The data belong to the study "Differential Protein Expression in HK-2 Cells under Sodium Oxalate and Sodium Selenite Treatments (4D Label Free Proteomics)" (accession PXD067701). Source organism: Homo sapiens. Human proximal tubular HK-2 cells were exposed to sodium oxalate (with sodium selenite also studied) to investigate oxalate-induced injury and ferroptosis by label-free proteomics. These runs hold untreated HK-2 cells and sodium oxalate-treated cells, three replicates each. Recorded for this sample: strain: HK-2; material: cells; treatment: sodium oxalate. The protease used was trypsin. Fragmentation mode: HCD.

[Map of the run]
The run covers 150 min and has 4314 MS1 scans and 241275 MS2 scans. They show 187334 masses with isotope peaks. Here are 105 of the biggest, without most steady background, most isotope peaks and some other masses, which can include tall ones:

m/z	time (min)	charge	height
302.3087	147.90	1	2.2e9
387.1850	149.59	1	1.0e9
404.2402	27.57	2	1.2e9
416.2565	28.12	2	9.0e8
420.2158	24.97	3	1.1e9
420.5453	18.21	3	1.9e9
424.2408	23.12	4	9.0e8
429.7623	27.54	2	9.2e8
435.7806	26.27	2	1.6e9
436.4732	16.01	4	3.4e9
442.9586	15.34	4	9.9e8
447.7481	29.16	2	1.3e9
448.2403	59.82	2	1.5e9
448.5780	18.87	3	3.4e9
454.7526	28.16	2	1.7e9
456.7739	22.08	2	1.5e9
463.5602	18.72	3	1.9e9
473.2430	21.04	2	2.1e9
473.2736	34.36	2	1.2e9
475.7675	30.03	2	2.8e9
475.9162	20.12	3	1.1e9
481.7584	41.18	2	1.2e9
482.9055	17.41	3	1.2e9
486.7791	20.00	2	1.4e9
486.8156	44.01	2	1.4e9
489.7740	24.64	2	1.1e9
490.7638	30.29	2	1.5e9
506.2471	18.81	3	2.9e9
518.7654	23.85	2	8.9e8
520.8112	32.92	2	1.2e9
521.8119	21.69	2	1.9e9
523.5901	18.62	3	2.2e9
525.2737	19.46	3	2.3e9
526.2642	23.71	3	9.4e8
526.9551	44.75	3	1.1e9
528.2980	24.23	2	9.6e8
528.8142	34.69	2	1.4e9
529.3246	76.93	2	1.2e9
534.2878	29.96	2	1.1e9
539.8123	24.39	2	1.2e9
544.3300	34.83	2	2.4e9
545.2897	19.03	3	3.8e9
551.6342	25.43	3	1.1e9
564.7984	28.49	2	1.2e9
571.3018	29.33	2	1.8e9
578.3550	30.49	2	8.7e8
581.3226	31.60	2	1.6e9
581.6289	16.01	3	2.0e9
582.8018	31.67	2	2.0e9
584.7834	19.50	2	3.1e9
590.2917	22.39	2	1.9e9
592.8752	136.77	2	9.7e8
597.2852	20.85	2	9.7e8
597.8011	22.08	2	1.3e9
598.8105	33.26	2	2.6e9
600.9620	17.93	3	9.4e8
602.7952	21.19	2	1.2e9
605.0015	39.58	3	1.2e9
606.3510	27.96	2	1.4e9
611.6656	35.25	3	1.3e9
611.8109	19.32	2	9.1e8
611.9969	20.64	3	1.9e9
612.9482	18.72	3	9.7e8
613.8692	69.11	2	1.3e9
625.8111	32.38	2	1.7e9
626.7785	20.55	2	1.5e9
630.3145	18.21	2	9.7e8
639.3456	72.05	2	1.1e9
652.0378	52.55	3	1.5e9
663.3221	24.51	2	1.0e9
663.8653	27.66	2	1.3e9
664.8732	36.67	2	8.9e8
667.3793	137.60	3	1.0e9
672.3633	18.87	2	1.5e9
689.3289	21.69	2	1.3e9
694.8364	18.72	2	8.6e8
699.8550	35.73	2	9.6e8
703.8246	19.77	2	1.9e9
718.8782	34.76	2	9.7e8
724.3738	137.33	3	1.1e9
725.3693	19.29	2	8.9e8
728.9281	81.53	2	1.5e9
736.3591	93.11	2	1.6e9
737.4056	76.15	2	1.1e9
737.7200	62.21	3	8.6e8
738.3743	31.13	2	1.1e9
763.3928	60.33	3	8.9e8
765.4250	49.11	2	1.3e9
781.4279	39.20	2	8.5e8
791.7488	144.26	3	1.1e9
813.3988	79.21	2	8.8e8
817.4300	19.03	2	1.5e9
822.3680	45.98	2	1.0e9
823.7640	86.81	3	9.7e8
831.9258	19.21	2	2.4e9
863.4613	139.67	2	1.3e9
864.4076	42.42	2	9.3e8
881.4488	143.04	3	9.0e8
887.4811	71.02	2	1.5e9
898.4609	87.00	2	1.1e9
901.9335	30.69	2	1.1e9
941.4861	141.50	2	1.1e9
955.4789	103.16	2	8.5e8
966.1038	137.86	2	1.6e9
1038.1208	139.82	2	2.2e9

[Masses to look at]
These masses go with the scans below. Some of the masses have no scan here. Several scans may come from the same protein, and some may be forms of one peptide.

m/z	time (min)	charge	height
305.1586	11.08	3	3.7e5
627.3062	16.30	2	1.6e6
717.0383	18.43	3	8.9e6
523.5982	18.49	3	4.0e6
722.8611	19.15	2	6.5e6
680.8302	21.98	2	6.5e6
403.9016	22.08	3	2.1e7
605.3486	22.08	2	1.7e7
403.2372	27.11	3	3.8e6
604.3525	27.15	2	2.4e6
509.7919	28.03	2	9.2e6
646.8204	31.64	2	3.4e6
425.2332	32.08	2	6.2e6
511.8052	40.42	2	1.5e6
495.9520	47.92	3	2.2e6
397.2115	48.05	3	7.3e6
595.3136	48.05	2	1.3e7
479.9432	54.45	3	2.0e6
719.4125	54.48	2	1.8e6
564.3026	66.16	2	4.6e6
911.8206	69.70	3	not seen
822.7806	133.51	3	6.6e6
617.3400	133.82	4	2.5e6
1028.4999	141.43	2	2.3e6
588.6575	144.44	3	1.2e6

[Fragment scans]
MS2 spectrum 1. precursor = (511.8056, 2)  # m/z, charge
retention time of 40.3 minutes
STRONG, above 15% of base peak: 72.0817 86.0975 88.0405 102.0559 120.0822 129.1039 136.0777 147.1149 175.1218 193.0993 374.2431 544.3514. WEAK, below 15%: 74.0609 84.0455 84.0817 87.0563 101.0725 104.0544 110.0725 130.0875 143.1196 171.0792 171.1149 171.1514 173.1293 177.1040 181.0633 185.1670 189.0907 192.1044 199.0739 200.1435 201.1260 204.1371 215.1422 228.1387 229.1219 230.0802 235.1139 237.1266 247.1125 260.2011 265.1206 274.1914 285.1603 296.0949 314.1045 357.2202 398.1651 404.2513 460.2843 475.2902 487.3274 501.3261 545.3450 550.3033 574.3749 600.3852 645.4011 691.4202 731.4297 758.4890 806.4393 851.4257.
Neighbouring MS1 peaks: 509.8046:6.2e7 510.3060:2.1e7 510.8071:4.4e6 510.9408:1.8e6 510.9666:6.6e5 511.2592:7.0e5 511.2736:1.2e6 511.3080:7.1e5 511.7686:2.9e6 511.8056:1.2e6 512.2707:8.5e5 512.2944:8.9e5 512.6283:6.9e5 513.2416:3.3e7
Peptide call: YTIAVASLGK, probable
Peak assignments:
V immonium: 72.08
T immonium: 74.06
K-NH3 immonium: 84.08
L/I immonium: 86.10
y1-H2O: 129.10
y1-NH3: 130.09
Y immonium: 136.08
y1: 147.11
y2: 204.14
a2: 237.13
b2-H2O: 247.11
b2: 265.12
y4: 404.25
y5: 475.29
y7: 645.40
y8: 758.49

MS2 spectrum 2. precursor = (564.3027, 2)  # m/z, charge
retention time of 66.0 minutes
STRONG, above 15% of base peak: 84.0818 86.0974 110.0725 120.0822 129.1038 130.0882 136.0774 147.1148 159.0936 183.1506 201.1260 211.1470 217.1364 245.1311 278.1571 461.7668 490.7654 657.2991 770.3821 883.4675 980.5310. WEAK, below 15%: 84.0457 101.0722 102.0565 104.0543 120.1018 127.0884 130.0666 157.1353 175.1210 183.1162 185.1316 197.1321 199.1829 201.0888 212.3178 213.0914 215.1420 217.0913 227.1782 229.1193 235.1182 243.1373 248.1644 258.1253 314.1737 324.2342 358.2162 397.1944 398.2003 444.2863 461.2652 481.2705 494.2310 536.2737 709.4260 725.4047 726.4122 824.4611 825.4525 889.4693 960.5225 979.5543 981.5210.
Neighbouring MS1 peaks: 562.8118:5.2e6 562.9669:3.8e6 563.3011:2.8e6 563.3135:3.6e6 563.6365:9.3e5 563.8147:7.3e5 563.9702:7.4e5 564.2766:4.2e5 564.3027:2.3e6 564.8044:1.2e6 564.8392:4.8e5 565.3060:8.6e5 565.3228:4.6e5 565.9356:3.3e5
Peptide call: FPLIYSEMK, confident
Peak assignments:
E-H2O immonium: 84.05
K-NH3 immonium: 84.08
L/I immonium: 86.10
E immonium: 102.06
M immonium: 104.05
F immonium: 120.08
y1-H2O: 129.10
y1-NH3: 130.09
Y immonium: 136.08
y1: 147.11
internal PL-CO: 183.15
internal LI-CO: 199.18
internal PL: 211.15
a2: 217.14
internal LI: 227.18
b2: 245.13
y2: 278.16
internal PLI: 324.23
b3: 358.22
y8++: 490.77
y4: 494.23
y5: 657.30
y6: 770.38
y7: 883.47
y8: 980.53

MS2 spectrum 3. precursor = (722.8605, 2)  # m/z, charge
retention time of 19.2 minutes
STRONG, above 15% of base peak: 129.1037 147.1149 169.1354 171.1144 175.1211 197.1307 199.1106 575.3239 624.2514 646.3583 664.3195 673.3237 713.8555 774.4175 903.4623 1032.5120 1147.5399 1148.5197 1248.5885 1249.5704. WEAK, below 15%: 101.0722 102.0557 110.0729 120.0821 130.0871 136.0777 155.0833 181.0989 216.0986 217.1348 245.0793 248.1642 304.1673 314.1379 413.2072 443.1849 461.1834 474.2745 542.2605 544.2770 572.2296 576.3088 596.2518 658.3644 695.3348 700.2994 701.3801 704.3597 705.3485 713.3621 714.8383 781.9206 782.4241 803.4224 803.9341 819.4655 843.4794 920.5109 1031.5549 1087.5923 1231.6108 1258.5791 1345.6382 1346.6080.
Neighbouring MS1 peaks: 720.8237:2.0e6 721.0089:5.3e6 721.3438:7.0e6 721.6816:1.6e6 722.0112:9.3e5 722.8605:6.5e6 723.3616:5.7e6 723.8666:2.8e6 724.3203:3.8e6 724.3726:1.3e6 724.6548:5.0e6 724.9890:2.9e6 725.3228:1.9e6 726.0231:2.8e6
Peptide call: VPTDEEQATGLER, confident
Peak assignments:
Q immonium: 101.07
E immonium: 102.06
a2: 169.14
internal GL: 171.11
y1: 175.12
internal PT-H2O: 181.10
b2: 197.13
internal PT: 199.11
internal DE: 245.08
y2: 304.17
internal PTD: 314.14
b4: 413.21
internal PTDE: 443.18
y4: 474.27
b5: 542.26
internal PTDEE: 572.23
y5: 575.32
y6: 646.36
y12-H2O++: 664.32
y12++: 673.32
precursor-H2O++: 713.86
y7: 774.42
y8: 903.46
y9: 1032.51
y10: 1147.54
y11: 1248.59
y12: 1345.64

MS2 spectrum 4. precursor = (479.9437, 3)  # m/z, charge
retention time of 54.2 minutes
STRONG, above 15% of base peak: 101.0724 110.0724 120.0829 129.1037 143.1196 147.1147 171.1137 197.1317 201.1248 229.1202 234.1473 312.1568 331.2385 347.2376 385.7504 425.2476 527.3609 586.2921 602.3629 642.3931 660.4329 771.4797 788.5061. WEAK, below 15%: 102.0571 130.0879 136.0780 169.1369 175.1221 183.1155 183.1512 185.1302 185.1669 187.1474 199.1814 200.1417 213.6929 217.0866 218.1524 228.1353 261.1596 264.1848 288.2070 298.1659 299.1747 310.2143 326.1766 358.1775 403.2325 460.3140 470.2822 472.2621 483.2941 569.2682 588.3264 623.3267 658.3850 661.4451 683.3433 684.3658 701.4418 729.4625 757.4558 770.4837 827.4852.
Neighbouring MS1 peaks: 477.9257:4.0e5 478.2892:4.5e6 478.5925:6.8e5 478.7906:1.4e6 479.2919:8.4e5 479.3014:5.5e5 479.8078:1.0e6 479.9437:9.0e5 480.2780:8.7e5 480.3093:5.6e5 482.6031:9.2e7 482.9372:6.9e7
Peptide call: DLKDNPLDPVLAK, confident
Peak assignments:
y1-H2O: 129.10
y1-NH3: 130.09
y1: 147.11
y2-H2O: 200.14
a2: 201.12
y2: 218.15
b2: 229.12
y5++: 264.18
internal PVL: 310.21
internal DPV: 312.16
internal PLD: 326.18
y3: 331.24
internal KDN: 358.18
internal LDPV: 425.25
y5: 527.36
b5-NH3: 569.27
b5: 586.29
y6: 642.39
b6: 683.34

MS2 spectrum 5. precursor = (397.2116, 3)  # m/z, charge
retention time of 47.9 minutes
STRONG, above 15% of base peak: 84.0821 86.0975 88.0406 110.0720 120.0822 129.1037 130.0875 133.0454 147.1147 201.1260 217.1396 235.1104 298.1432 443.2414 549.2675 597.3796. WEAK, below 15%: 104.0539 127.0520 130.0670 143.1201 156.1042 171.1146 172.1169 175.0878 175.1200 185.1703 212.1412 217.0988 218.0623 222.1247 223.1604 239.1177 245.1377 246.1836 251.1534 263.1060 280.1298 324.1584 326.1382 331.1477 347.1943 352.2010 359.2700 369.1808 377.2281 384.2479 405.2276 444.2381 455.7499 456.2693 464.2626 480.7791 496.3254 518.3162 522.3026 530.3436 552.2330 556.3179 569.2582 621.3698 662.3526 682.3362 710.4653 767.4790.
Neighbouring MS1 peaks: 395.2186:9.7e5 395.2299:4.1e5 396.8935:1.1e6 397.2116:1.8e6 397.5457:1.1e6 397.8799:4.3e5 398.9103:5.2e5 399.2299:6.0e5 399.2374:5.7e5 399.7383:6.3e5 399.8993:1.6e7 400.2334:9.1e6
Peptide call: DFC[+57.0215]GLTHLVK, confident
Peak assignments:
K-NH3 immonium: 84.08
L/I immonium: 86.10
a1: 88.04
H immonium: 110.07
F immonium: 120.08
y1-H2O: 129.10
y1-NH3: 130.09
C(cam) immonium: 133.05
internal GL-CO: 143.12
y1: 147.11
internal GL: 171.11
internal C[+57.0215]G: 218.06
internal HL-CO: 223.16
a2: 235.11
internal TH: 239.12
y2: 246.18
internal HL: 251.15
b2: 263.11
internal C[+57.0215]GL: 331.15
internal LTH: 352.20
y3: 359.27
y7++: 384.25
y8-NH3++: 455.75
y8++: 464.26
y4: 496.33
y5: 597.38
y6: 710.47

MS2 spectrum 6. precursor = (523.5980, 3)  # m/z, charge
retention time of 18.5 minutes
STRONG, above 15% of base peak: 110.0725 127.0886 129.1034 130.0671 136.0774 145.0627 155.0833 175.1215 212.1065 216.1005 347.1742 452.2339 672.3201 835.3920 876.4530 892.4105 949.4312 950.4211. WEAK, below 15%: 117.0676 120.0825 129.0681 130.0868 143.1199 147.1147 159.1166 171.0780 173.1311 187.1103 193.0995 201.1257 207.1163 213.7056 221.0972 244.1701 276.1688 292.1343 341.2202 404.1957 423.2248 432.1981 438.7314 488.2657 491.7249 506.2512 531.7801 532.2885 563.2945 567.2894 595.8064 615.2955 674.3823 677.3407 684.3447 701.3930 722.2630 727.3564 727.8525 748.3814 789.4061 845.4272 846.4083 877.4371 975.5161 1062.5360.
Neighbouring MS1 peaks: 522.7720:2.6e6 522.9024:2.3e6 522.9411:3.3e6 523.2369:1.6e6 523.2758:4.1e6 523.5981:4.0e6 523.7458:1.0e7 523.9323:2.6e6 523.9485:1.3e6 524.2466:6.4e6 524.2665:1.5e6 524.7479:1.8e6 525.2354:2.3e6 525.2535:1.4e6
Peptide call: SGAYGASVSDEELKR, confident
Peak assignments:
a2: 117.07
Y immonium: 136.08
b2: 145.06
y1: 175.12
b3: 216.10
internal GAY: 292.13
y7++: 438.73
y8++: 488.27
y9++: 531.78
y10++: 567.29
y11++: 595.81
y5: 674.38
y12++: 677.34
y6: 789.41
y7: 876.45
y8: 975.52
y9: 1062.54

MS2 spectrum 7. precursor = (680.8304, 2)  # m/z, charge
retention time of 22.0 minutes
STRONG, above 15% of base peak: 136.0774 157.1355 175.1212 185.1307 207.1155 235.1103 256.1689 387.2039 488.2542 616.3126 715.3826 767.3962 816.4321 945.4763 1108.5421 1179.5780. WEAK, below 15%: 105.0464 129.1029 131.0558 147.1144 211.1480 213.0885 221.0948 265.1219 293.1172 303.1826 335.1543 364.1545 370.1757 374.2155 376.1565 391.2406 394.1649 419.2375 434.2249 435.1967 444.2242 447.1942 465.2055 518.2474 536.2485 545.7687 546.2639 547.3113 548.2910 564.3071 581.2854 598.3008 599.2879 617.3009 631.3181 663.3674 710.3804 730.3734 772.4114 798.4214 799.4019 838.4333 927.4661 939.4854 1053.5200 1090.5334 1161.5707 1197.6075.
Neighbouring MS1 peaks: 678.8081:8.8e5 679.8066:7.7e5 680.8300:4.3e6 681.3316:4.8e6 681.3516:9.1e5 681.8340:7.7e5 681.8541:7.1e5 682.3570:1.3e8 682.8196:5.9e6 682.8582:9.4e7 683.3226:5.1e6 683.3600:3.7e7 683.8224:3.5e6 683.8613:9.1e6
Peptide call: YGSNTAGYIVC[+57.0215]R, confident
Peak assignments:
Y immonium: 136.08
y1: 175.12
b2: 221.09
y2: 335.15
y3: 434.22
y4: 547.31
y11++: 599.29
y5: 710.38
y6: 767.40
y7: 838.43
y8: 939.49
y9: 1053.52
y11-H2O: 1179.58

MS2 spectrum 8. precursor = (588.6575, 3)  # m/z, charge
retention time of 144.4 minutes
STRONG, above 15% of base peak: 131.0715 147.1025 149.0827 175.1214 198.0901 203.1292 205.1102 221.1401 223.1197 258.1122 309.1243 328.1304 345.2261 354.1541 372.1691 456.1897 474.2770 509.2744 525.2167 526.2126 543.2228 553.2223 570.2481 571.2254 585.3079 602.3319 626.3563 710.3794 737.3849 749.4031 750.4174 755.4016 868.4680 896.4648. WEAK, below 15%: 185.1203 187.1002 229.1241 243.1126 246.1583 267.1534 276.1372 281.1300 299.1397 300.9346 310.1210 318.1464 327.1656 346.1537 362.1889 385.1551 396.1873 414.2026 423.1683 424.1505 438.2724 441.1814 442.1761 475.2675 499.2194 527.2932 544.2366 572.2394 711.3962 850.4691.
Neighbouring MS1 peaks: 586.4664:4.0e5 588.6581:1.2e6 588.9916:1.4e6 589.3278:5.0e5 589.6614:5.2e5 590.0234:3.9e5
Peptide call: SPQTIVELFFQEVAR, confident
Peak assignments:
y1: 175.12
y4-NH3++: 229.12
y2: 246.16
y3: 345.23
b4-H2O: 396.19
b4: 414.20
y4: 474.28
b5-H2O: 509.27
b5: 527.29
y5-NH3: 585.31
y5: 602.33
b6: 626.36
b7-H2O: 737.38
y6: 749.40
b7: 755.40
b8-H2O: 850.47
y7: 896.46

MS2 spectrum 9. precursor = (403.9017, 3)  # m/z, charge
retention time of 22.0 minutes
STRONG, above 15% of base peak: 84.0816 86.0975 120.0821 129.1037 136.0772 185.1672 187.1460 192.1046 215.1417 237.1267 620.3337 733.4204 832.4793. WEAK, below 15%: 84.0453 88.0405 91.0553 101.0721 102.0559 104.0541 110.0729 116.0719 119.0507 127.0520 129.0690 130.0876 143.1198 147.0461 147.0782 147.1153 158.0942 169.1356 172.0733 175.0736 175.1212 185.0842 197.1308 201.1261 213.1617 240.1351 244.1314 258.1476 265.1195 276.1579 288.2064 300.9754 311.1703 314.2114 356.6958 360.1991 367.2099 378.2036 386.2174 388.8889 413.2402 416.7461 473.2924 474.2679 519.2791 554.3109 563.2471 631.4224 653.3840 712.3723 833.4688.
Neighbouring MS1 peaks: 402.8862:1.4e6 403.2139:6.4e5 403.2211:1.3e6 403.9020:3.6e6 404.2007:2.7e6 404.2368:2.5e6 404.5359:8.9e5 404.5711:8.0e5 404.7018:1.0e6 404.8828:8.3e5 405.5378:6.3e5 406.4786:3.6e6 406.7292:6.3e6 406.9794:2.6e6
Peptide call: YTLVITDKEK, confident
Peak assignments:
E-H2O immonium: 84.05
K-NH3 immonium: 84.08
L/I immonium: 86.10
D immonium: 88.04
E immonium: 102.06
y1-H2O: 129.10
y1-NH3: 130.09
Y immonium: 136.08
y1: 147.12
internal LV-CO: 185.17
internal TL-CO: 187.15
internal TL-H2O: 197.13
internal LV: 213.16
internal TL: 215.14
a2: 237.13
internal DK: 244.13
y2-H2O: 258.15
b2: 265.12
y2: 276.16
internal TLV: 314.21
b3-H2O: 360.20
y6++: 367.21
b3: 378.20
y7++: 416.75
y8++: 473.29
y4: 519.28
y5: 620.33
y6: 733.42
y7: 832.48

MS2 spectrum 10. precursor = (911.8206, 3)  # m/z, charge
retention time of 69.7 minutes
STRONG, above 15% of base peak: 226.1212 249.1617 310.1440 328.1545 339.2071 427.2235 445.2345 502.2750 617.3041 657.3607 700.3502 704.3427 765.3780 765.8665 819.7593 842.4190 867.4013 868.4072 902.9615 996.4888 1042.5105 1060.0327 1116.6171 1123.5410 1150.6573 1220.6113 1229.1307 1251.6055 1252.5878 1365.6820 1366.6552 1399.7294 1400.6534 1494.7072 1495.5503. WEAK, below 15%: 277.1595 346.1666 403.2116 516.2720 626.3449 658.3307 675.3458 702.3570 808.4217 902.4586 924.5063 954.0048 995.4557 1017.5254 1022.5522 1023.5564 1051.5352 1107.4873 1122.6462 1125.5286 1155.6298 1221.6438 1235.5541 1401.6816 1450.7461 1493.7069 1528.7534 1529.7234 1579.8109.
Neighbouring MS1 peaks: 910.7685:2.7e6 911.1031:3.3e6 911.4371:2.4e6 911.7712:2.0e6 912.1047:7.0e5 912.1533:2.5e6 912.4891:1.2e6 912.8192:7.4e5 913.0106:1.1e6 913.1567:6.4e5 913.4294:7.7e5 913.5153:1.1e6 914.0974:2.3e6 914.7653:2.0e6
Peptide call: IYPQIPDHLKEPFLEATDNSHLR, probable
Peak assignments:
a2: 249.16
b2: 277.16
internal PQI: 339.21
b4: 502.28
y5: 626.34
y12++: 700.35
y21+++: 819.76
y7: 842.42
b15-NH3++: 902.46
b15-NH3++ isotope: 902.96
y16++: 954.00
y9: 1042.51
y18-NH3++: 1051.54
y18++: 1060.03
y21-NH3++: 1220.61
y21++: 1229.13
y12: 1399.73
y13: 1528.75

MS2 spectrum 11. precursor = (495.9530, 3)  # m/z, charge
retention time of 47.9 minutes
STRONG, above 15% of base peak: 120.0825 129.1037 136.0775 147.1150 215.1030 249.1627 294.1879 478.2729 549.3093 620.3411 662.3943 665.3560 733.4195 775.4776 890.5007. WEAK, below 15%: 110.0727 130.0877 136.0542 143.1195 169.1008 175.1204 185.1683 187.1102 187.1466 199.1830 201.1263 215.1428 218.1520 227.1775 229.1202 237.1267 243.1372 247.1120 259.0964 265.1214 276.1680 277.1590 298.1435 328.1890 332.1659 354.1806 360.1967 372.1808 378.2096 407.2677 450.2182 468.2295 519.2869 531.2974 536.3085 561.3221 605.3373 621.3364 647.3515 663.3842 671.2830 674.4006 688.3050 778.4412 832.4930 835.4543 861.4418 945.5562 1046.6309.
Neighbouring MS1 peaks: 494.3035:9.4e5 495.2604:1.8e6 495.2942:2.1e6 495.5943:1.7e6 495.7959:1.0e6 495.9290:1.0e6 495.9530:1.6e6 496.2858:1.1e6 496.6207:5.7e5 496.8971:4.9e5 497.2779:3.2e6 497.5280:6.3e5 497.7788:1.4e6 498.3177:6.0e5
Against scan 9, this peptide measures about 276.15 Da heavier. Recurring here: that scan's y1, y4, y5, y6 and y7.
Peptide call: YLYTLVITDKEK, confident
Peak assignments:
y1-H2O: 129.10
y1-NH3: 130.09
Y immonium: 136.08
y1: 147.12
a2: 249.16
b2: 277.16
internal LYT-H2O: 360.20
internal LYT: 378.21
y4: 519.29
y10++: 605.34
y5: 620.34
y6: 733.42
y7: 832.49
y8: 945.56
y9: 1046.63

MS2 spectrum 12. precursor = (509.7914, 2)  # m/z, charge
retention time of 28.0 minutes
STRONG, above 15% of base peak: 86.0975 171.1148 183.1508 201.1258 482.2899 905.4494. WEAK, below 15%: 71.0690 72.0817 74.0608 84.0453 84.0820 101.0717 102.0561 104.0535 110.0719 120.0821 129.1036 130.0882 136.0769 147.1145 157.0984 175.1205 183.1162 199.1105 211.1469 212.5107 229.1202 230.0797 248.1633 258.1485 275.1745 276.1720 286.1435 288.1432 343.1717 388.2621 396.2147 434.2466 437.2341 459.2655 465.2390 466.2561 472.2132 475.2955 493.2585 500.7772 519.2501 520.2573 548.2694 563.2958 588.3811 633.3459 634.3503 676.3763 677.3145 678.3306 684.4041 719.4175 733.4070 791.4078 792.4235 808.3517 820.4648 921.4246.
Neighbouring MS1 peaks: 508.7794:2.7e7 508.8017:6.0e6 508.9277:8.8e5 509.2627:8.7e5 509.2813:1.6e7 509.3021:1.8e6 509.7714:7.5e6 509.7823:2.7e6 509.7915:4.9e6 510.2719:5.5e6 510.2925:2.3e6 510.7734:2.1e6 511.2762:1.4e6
Peptide call: TPTMLSIQK, confident
Peak assignments:
a1: 74.06
Q-NH3 immonium: 84.05
K-NH3 immonium: 84.08
L/I immonium: 86.10
Q immonium: 101.07
M immonium: 104.05
y1-H2O: 129.10
y1-NH3: 130.09
y1: 147.11
a2: 171.11
internal LS-H2O: 183.12
b2: 199.11
internal LS: 201.13
y2-NH3: 258.15
y2: 275.17
y3: 388.26
y8++: 459.27
y4: 475.30
precursor-H2O++: 500.78
y5: 588.38
y6: 719.42
y7: 820.46

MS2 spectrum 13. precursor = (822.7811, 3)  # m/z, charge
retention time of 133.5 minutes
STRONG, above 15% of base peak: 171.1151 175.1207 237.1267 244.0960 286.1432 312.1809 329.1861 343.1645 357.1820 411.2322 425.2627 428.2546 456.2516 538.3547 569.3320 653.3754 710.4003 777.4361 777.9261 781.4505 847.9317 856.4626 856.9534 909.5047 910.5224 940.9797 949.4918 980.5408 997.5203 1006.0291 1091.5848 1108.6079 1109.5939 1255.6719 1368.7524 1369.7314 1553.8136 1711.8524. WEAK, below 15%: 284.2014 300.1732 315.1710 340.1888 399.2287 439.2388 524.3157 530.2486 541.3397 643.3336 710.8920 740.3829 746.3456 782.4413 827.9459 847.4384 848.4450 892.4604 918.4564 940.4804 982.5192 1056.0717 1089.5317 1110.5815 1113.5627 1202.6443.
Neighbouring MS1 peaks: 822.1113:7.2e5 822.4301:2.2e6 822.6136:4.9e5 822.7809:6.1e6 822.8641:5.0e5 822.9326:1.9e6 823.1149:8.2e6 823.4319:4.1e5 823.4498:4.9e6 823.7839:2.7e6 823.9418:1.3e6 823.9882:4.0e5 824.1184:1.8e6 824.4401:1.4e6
Peptide call: LGDAVIWGTGQLFQAQQDLLHR, confident
Peak assignments:
b2: 171.12
y1: 175.12
internal QD: 244.10
internal AVI: 284.20
b3: 286.14
internal IW: 300.17
y2: 312.18
a4: 329.19
internal GDAV: 343.16
b4: 357.18
internal DAVI: 399.23
y3: 425.26
a5: 428.25
b5: 456.25
y4: 538.35
a6: 541.34
b6: 569.33
y5: 653.38
y12-NH3++: 740.38
y13++: 777.44
y6: 781.45
y14++: 827.95
y15-H2O++: 847.44
y15-NH3++: 847.93
y15++: 856.46
y7-NH3: 892.46
y7: 909.50
y16-H2O++: 940.48
y16-NH3++: 940.98
y16++: 949.49
y8: 980.54
y17-NH3++: 997.52
y17++: 1006.03
y9-NH3: 1091.58
y9: 1108.61
y10: 1255.67
y11: 1368.75
y13: 1553.81

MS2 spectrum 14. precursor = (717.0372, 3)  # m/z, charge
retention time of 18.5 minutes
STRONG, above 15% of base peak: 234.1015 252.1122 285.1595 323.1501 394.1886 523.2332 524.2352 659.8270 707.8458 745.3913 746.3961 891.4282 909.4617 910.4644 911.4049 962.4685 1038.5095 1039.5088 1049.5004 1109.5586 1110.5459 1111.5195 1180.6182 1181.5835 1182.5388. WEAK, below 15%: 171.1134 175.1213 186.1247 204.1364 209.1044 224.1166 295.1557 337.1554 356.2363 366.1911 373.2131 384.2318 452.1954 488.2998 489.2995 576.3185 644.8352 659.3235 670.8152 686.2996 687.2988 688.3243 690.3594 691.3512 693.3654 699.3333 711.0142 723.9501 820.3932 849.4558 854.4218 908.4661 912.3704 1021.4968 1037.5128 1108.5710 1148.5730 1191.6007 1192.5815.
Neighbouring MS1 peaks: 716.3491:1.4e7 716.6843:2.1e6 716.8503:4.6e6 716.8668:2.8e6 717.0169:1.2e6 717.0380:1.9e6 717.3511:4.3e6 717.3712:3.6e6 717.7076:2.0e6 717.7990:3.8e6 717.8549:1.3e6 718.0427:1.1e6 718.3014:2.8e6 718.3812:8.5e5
Peptide call: GQHEPSKPPPAGETVTGGFGAK, possible
Peak assignments:
a3: 295.16
b3: 323.15
b4: 452.20
y14++: 644.84
y15++: 693.37
y18++: 849.46
b10-NH3: 1038.51
b11-H2O: 1108.57
b11-NH3: 1109.56
y13: 1191.60
Another precursor seems to contribute: VANVSAAEDSVSQR/2 at m/z 716.87, with b2 171.11, y1 175.12, b3 285.16, b4 384.23, y5 576.32, y7 820.39, y8 891.43, y9 962.47, y10 1049.50, y11 1148.57

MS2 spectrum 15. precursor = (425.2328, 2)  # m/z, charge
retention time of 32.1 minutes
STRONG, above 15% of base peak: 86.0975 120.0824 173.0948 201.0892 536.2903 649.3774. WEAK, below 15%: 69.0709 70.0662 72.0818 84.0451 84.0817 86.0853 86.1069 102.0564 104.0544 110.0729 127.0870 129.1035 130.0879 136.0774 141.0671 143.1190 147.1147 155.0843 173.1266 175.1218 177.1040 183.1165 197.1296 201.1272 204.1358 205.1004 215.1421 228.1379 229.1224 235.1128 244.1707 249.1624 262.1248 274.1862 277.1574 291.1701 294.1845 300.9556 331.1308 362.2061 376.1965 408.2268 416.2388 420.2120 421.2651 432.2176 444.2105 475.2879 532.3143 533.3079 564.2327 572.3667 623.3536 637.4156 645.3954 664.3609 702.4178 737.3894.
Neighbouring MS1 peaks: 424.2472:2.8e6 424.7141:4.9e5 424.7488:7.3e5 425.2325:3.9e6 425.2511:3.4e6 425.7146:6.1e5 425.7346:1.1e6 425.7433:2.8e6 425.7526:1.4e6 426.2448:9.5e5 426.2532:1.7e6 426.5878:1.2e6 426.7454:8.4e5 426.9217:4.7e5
Peptide call: EAIQNFK, probable
Peak assignments:
E-H2O immonium: 84.05
K-NH3 immonium: 84.08
L/I immonium: 86.10
a1: 102.06
F immonium: 120.08
y1-H2O: 129.10
y1-NH3: 130.09
y1: 147.11
a2: 173.09
b2: 201.09
y2-NH3: 277.16
y2: 294.18
y3: 408.23
y4: 536.29
y5: 649.38

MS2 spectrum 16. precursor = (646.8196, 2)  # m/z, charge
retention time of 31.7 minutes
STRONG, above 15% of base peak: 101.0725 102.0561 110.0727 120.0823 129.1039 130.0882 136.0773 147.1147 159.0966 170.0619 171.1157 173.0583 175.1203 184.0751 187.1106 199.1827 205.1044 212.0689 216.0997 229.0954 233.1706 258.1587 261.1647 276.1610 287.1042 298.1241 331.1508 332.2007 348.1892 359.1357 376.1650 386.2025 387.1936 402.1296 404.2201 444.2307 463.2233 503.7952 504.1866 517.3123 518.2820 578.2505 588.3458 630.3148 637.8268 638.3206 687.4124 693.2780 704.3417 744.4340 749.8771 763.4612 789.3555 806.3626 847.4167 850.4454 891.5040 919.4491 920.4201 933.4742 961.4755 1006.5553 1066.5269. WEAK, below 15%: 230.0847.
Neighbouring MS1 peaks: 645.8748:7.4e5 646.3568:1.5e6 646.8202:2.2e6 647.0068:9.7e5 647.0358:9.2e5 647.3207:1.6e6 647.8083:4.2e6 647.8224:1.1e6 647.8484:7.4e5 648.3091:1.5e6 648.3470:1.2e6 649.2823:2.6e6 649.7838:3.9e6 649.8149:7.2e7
Peptide call: DGNDFGVAIQEK, confident
Peak assignments:
Q immonium: 101.07
E immonium: 102.06
F immonium: 120.08
y1-H2O: 129.10
y1-NH3: 130.09
y1: 147.11
b2: 173.06
y2: 276.16
b3: 287.10
y3-NH3: 387.19
b4: 402.13
y3: 404.22
y5: 588.35
y6: 687.41
y7: 744.43
y8: 891.50

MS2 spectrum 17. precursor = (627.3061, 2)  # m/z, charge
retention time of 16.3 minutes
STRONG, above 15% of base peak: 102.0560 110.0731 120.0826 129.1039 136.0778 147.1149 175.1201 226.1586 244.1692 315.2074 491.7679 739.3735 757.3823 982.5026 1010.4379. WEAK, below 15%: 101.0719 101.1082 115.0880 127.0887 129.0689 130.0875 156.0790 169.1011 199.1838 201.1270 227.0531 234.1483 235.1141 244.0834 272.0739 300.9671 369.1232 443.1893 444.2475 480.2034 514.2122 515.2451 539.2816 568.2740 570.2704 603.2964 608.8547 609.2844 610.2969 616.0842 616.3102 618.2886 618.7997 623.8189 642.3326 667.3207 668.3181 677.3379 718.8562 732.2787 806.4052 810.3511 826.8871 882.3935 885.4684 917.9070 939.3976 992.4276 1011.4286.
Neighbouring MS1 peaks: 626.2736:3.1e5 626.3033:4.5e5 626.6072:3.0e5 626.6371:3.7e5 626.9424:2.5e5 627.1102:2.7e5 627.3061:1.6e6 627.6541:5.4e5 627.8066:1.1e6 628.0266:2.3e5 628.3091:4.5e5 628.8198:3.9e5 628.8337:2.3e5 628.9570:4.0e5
Peptide call: C[+57.0215]Q[-17.0265]PKPSEEAPK, probable
Peak assignments:
K immonium: 101.11
E immonium: 102.06
y1-H2O: 129.10
y1-NH3: 130.09
y1: 147.11
y2-H2O: 226.16
y2: 244.17
b2: 272.07
y3: 315.21
b3: 369.12
y4: 444.25
b4-NH3: 480.20
y9++: 491.77
precursor-H2O++: 618.29
precursor-NH3++: 618.80
y7-H2O: 739.37
y7: 757.38
b7: 810.35
y8: 885.47
b8: 939.40
b9-H2O: 992.43
b9: 1010.44

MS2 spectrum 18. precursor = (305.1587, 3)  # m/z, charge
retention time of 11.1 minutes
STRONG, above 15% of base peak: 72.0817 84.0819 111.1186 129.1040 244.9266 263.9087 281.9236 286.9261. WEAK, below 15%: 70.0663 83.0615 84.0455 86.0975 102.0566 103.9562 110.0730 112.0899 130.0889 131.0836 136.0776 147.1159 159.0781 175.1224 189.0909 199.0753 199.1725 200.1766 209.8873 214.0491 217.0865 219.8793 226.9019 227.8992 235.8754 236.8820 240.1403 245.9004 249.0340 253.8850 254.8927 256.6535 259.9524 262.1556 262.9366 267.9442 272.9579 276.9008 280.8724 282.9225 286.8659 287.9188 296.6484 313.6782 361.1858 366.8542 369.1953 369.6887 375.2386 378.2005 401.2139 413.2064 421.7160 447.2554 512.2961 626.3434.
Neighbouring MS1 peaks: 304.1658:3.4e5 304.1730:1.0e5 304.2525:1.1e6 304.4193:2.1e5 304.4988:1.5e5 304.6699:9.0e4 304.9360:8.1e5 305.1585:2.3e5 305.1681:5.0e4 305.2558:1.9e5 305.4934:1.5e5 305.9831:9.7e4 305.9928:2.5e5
Peptide call: ATDNSHLR, possible
Peak assignments:
L/I immonium: 86.10
H immonium: 110.07
R-NH3 immonium: 112.09
y1: 175.12
y4++: 256.65
y5++: 313.68
y7-NH3++: 413.21
y7++: 421.72
y4: 512.30
y5: 626.34

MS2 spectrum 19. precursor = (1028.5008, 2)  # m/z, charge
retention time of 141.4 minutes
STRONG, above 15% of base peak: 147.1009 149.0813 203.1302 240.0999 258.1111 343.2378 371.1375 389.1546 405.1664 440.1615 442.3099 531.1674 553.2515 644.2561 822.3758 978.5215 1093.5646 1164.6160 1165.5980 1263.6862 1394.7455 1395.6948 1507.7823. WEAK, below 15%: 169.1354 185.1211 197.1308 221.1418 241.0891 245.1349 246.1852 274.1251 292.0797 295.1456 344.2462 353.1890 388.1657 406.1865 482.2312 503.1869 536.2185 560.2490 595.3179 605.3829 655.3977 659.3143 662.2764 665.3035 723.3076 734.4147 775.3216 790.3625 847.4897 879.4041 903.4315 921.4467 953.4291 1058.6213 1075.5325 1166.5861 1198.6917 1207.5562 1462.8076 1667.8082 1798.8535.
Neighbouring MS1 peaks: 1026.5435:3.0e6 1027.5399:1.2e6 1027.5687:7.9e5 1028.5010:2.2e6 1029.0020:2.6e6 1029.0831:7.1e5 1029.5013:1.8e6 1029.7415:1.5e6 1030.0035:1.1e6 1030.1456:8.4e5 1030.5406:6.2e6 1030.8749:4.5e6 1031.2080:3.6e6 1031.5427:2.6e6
Peptide call: EQMC[+57.0215]LMVADMLEYVPVK, confident
Peak assignments:
internal VP-CO: 169.14
internal VP: 197.13
b2-H2O: 240.10
b2-NH3: 241.09
internal LM: 245.13
y2: 246.19
b2: 258.11
internal C[+57.0215]L: 274.13
internal MC[+57.0215]: 292.08
y3: 343.24
b3-H2O: 371.14
b3: 389.15
internal MC[+57.0215]L: 405.17
y4: 442.31
b4-H2O: 531.17
y5: 605.38
b5-H2O: 644.26
b5: 662.28
y6: 734.41
y7: 847.49
y8: 978.52
y9-H2O: 1075.53
y9: 1093.56
y10: 1164.62
y11: 1263.69
y12: 1394.75
y13: 1507.78
y14: 1667.81
y15: 1798.85

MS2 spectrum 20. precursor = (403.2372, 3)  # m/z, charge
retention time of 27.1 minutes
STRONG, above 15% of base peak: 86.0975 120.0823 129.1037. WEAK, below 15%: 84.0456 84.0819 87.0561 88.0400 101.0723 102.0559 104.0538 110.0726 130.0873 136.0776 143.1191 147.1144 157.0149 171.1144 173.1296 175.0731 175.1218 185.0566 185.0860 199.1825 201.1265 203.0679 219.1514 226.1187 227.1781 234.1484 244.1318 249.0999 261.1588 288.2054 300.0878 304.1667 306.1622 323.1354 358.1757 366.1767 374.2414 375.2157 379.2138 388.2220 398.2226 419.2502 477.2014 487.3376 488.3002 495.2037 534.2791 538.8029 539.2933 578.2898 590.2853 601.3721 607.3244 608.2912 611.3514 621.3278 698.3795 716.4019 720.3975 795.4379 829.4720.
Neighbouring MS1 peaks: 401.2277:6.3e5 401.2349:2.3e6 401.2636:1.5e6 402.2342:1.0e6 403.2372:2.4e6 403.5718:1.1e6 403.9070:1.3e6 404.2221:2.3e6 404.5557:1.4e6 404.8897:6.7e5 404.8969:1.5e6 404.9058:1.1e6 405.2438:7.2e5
Peptide call: LQHLDLLNNK, confident
Peak assignments:
Q-NH3 immonium: 84.05
K-NH3 immonium: 84.08
L/I immonium: 86.10
N immonium: 87.06
D immonium: 88.04
Q immonium: 101.07
H immonium: 110.07
y1-H2O: 129.10
y1-NH3: 130.09
y1: 147.11
internal LL-CO: 199.18
internal LL: 227.18
y2-NH3: 244.13
y2: 261.16
b5++: 304.17
y3-NH3: 358.18
b3: 379.21
y9-H2O++: 538.80
y9-NH3++: 539.29
y5: 601.37
b5: 607.32
y6: 716.40

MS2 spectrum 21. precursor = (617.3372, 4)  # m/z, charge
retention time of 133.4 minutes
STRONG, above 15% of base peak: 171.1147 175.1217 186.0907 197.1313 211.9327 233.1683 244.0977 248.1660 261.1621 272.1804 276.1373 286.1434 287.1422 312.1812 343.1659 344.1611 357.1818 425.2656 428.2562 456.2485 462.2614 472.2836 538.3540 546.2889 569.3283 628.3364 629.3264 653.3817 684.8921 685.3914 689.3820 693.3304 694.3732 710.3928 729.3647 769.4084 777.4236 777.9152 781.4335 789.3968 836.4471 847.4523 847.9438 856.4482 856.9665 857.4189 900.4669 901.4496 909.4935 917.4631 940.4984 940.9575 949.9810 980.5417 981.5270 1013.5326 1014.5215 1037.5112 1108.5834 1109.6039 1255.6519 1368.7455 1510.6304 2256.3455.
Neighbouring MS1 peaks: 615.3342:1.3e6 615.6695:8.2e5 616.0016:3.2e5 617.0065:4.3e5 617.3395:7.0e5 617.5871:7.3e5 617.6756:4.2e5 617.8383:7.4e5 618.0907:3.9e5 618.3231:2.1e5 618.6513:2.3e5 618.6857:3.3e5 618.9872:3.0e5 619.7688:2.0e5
Same neutral mass as scan 13, in a different charge state and at about the same time. Recurring here: that scan's y6, y7, y8, y9, y10, y11, y13++ and y15++.
Peptide call: LGDAVIWGTGQLFQAQQDLLHR, confident
Peak assignments:
b2: 171.11
y1: 175.12
internal GQ: 186.09
y4-NH3++: 261.16
internal FQ: 276.14
b3: 286.14
y2: 312.18
internal GDAV: 343.17
internal GTGQ: 344.16
b4: 357.18
y3: 425.27
a5: 428.26
b5: 456.25
y4: 538.35
y9-NH3++: 546.29
b6: 569.33
y10++: 628.34
y5: 653.38
y11++: 684.89
y11++ isotope: 685.39
y13++: 777.42
y6: 781.43
y15-H2O++: 847.45
y15-NH3++: 847.94
y15++: 856.45
y7: 909.49
y16-H2O++: 940.50
y16-NH3++: 940.96
y8: 980.54
y9: 1108.58
y10: 1255.65
y11: 1368.75

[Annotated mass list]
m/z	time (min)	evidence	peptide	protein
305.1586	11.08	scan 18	ATDNSHLR (only a guess)	SQLE, if the peptide is right
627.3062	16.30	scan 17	C[+57.0215]Q[-17.0265]PKPSEEAPK	CCDC86
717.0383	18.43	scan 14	GQHEPSKPPPAGETVTGGFGAK (uncertain)	CCDC86, if the peptide is right
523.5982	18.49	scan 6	SGAYGASVSDEELKR	CHCHD3
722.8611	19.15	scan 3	VPTDEEQATGLER	COX5B
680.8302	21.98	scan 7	YGSNTAGYIVC[+57.0215]R	NUP160
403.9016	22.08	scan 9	YTLVITDKEK	RPL38
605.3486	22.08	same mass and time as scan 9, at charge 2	YTLVITDKEK	RPL38
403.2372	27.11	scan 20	LQHLDLLNNK	LRRC59
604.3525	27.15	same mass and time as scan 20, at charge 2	LQHLDLLNNK	LRRC59
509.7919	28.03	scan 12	TPTMLSIQK	TCERG1
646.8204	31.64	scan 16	DGNDFGVAIQEK	PSME2
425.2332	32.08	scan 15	EAIQNFK	TCERG1
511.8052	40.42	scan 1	YTIAVASLGK	GLA
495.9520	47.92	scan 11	YLYTLVITDKEK	RPL38
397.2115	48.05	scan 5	DFC[+57.0215]GLTHLVK	LRRC59
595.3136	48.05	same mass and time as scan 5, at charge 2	DFC[+57.0215]GLTHLVK	LRRC59
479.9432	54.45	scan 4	DLKDNPLDPVLAK	LRRC59
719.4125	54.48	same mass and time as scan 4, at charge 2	DLKDNPLDPVLAK	LRRC59
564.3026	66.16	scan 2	FPLIYSEMK	SQLE
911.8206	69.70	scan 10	IYPQIPDHLKEPFLEATDNSHLR	SQLE
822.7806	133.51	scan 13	LGDAVIWGTGQLFQAQQDLLHR	NUP160
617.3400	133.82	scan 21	LGDAVIWGTGQLFQAQQDLLHR	NUP160
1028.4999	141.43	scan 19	EQMC[+57.0215]LMVADMLEYVPVK	NUP160
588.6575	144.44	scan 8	SPQTIVELFFQEVAR	NUP160

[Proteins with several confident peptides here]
- Scans 2 and 10: 2 peptides of Squalene monooxygenase (SQLE, Q14534). These scans cover residues 364-386 and 562-570 of its 574 residues. Scan 18 may belong here too.
- Scans 4, 5 and 20: 3 peptides of Leucine-rich repeat-containing protein 59 (LRRC59, Q96AG4). These scans cover residues 57-66, 87-96 and 114-126 of its 307 residues.
- Scans 7, 8, 13, 19 and 21: 4 peptides of Nuclear pore complex protein Nup160 (NUP160, Q12769). These scans cover residues 315-331, 707-718, 744-765 and 818-832 of its 1436 residues.
- Scans 9 and 11: 2 peptides of Large ribosomal subunit protein eL38 (RPL38, P63173). These scans cover residues 41-52 of its 70 residues.
- Scans 12 and 15: 2 peptides of Transcription elongation regulator 1 (TCERG1, O14776). These scans cover residues 591-599 and 898-904 of its 1098 residues.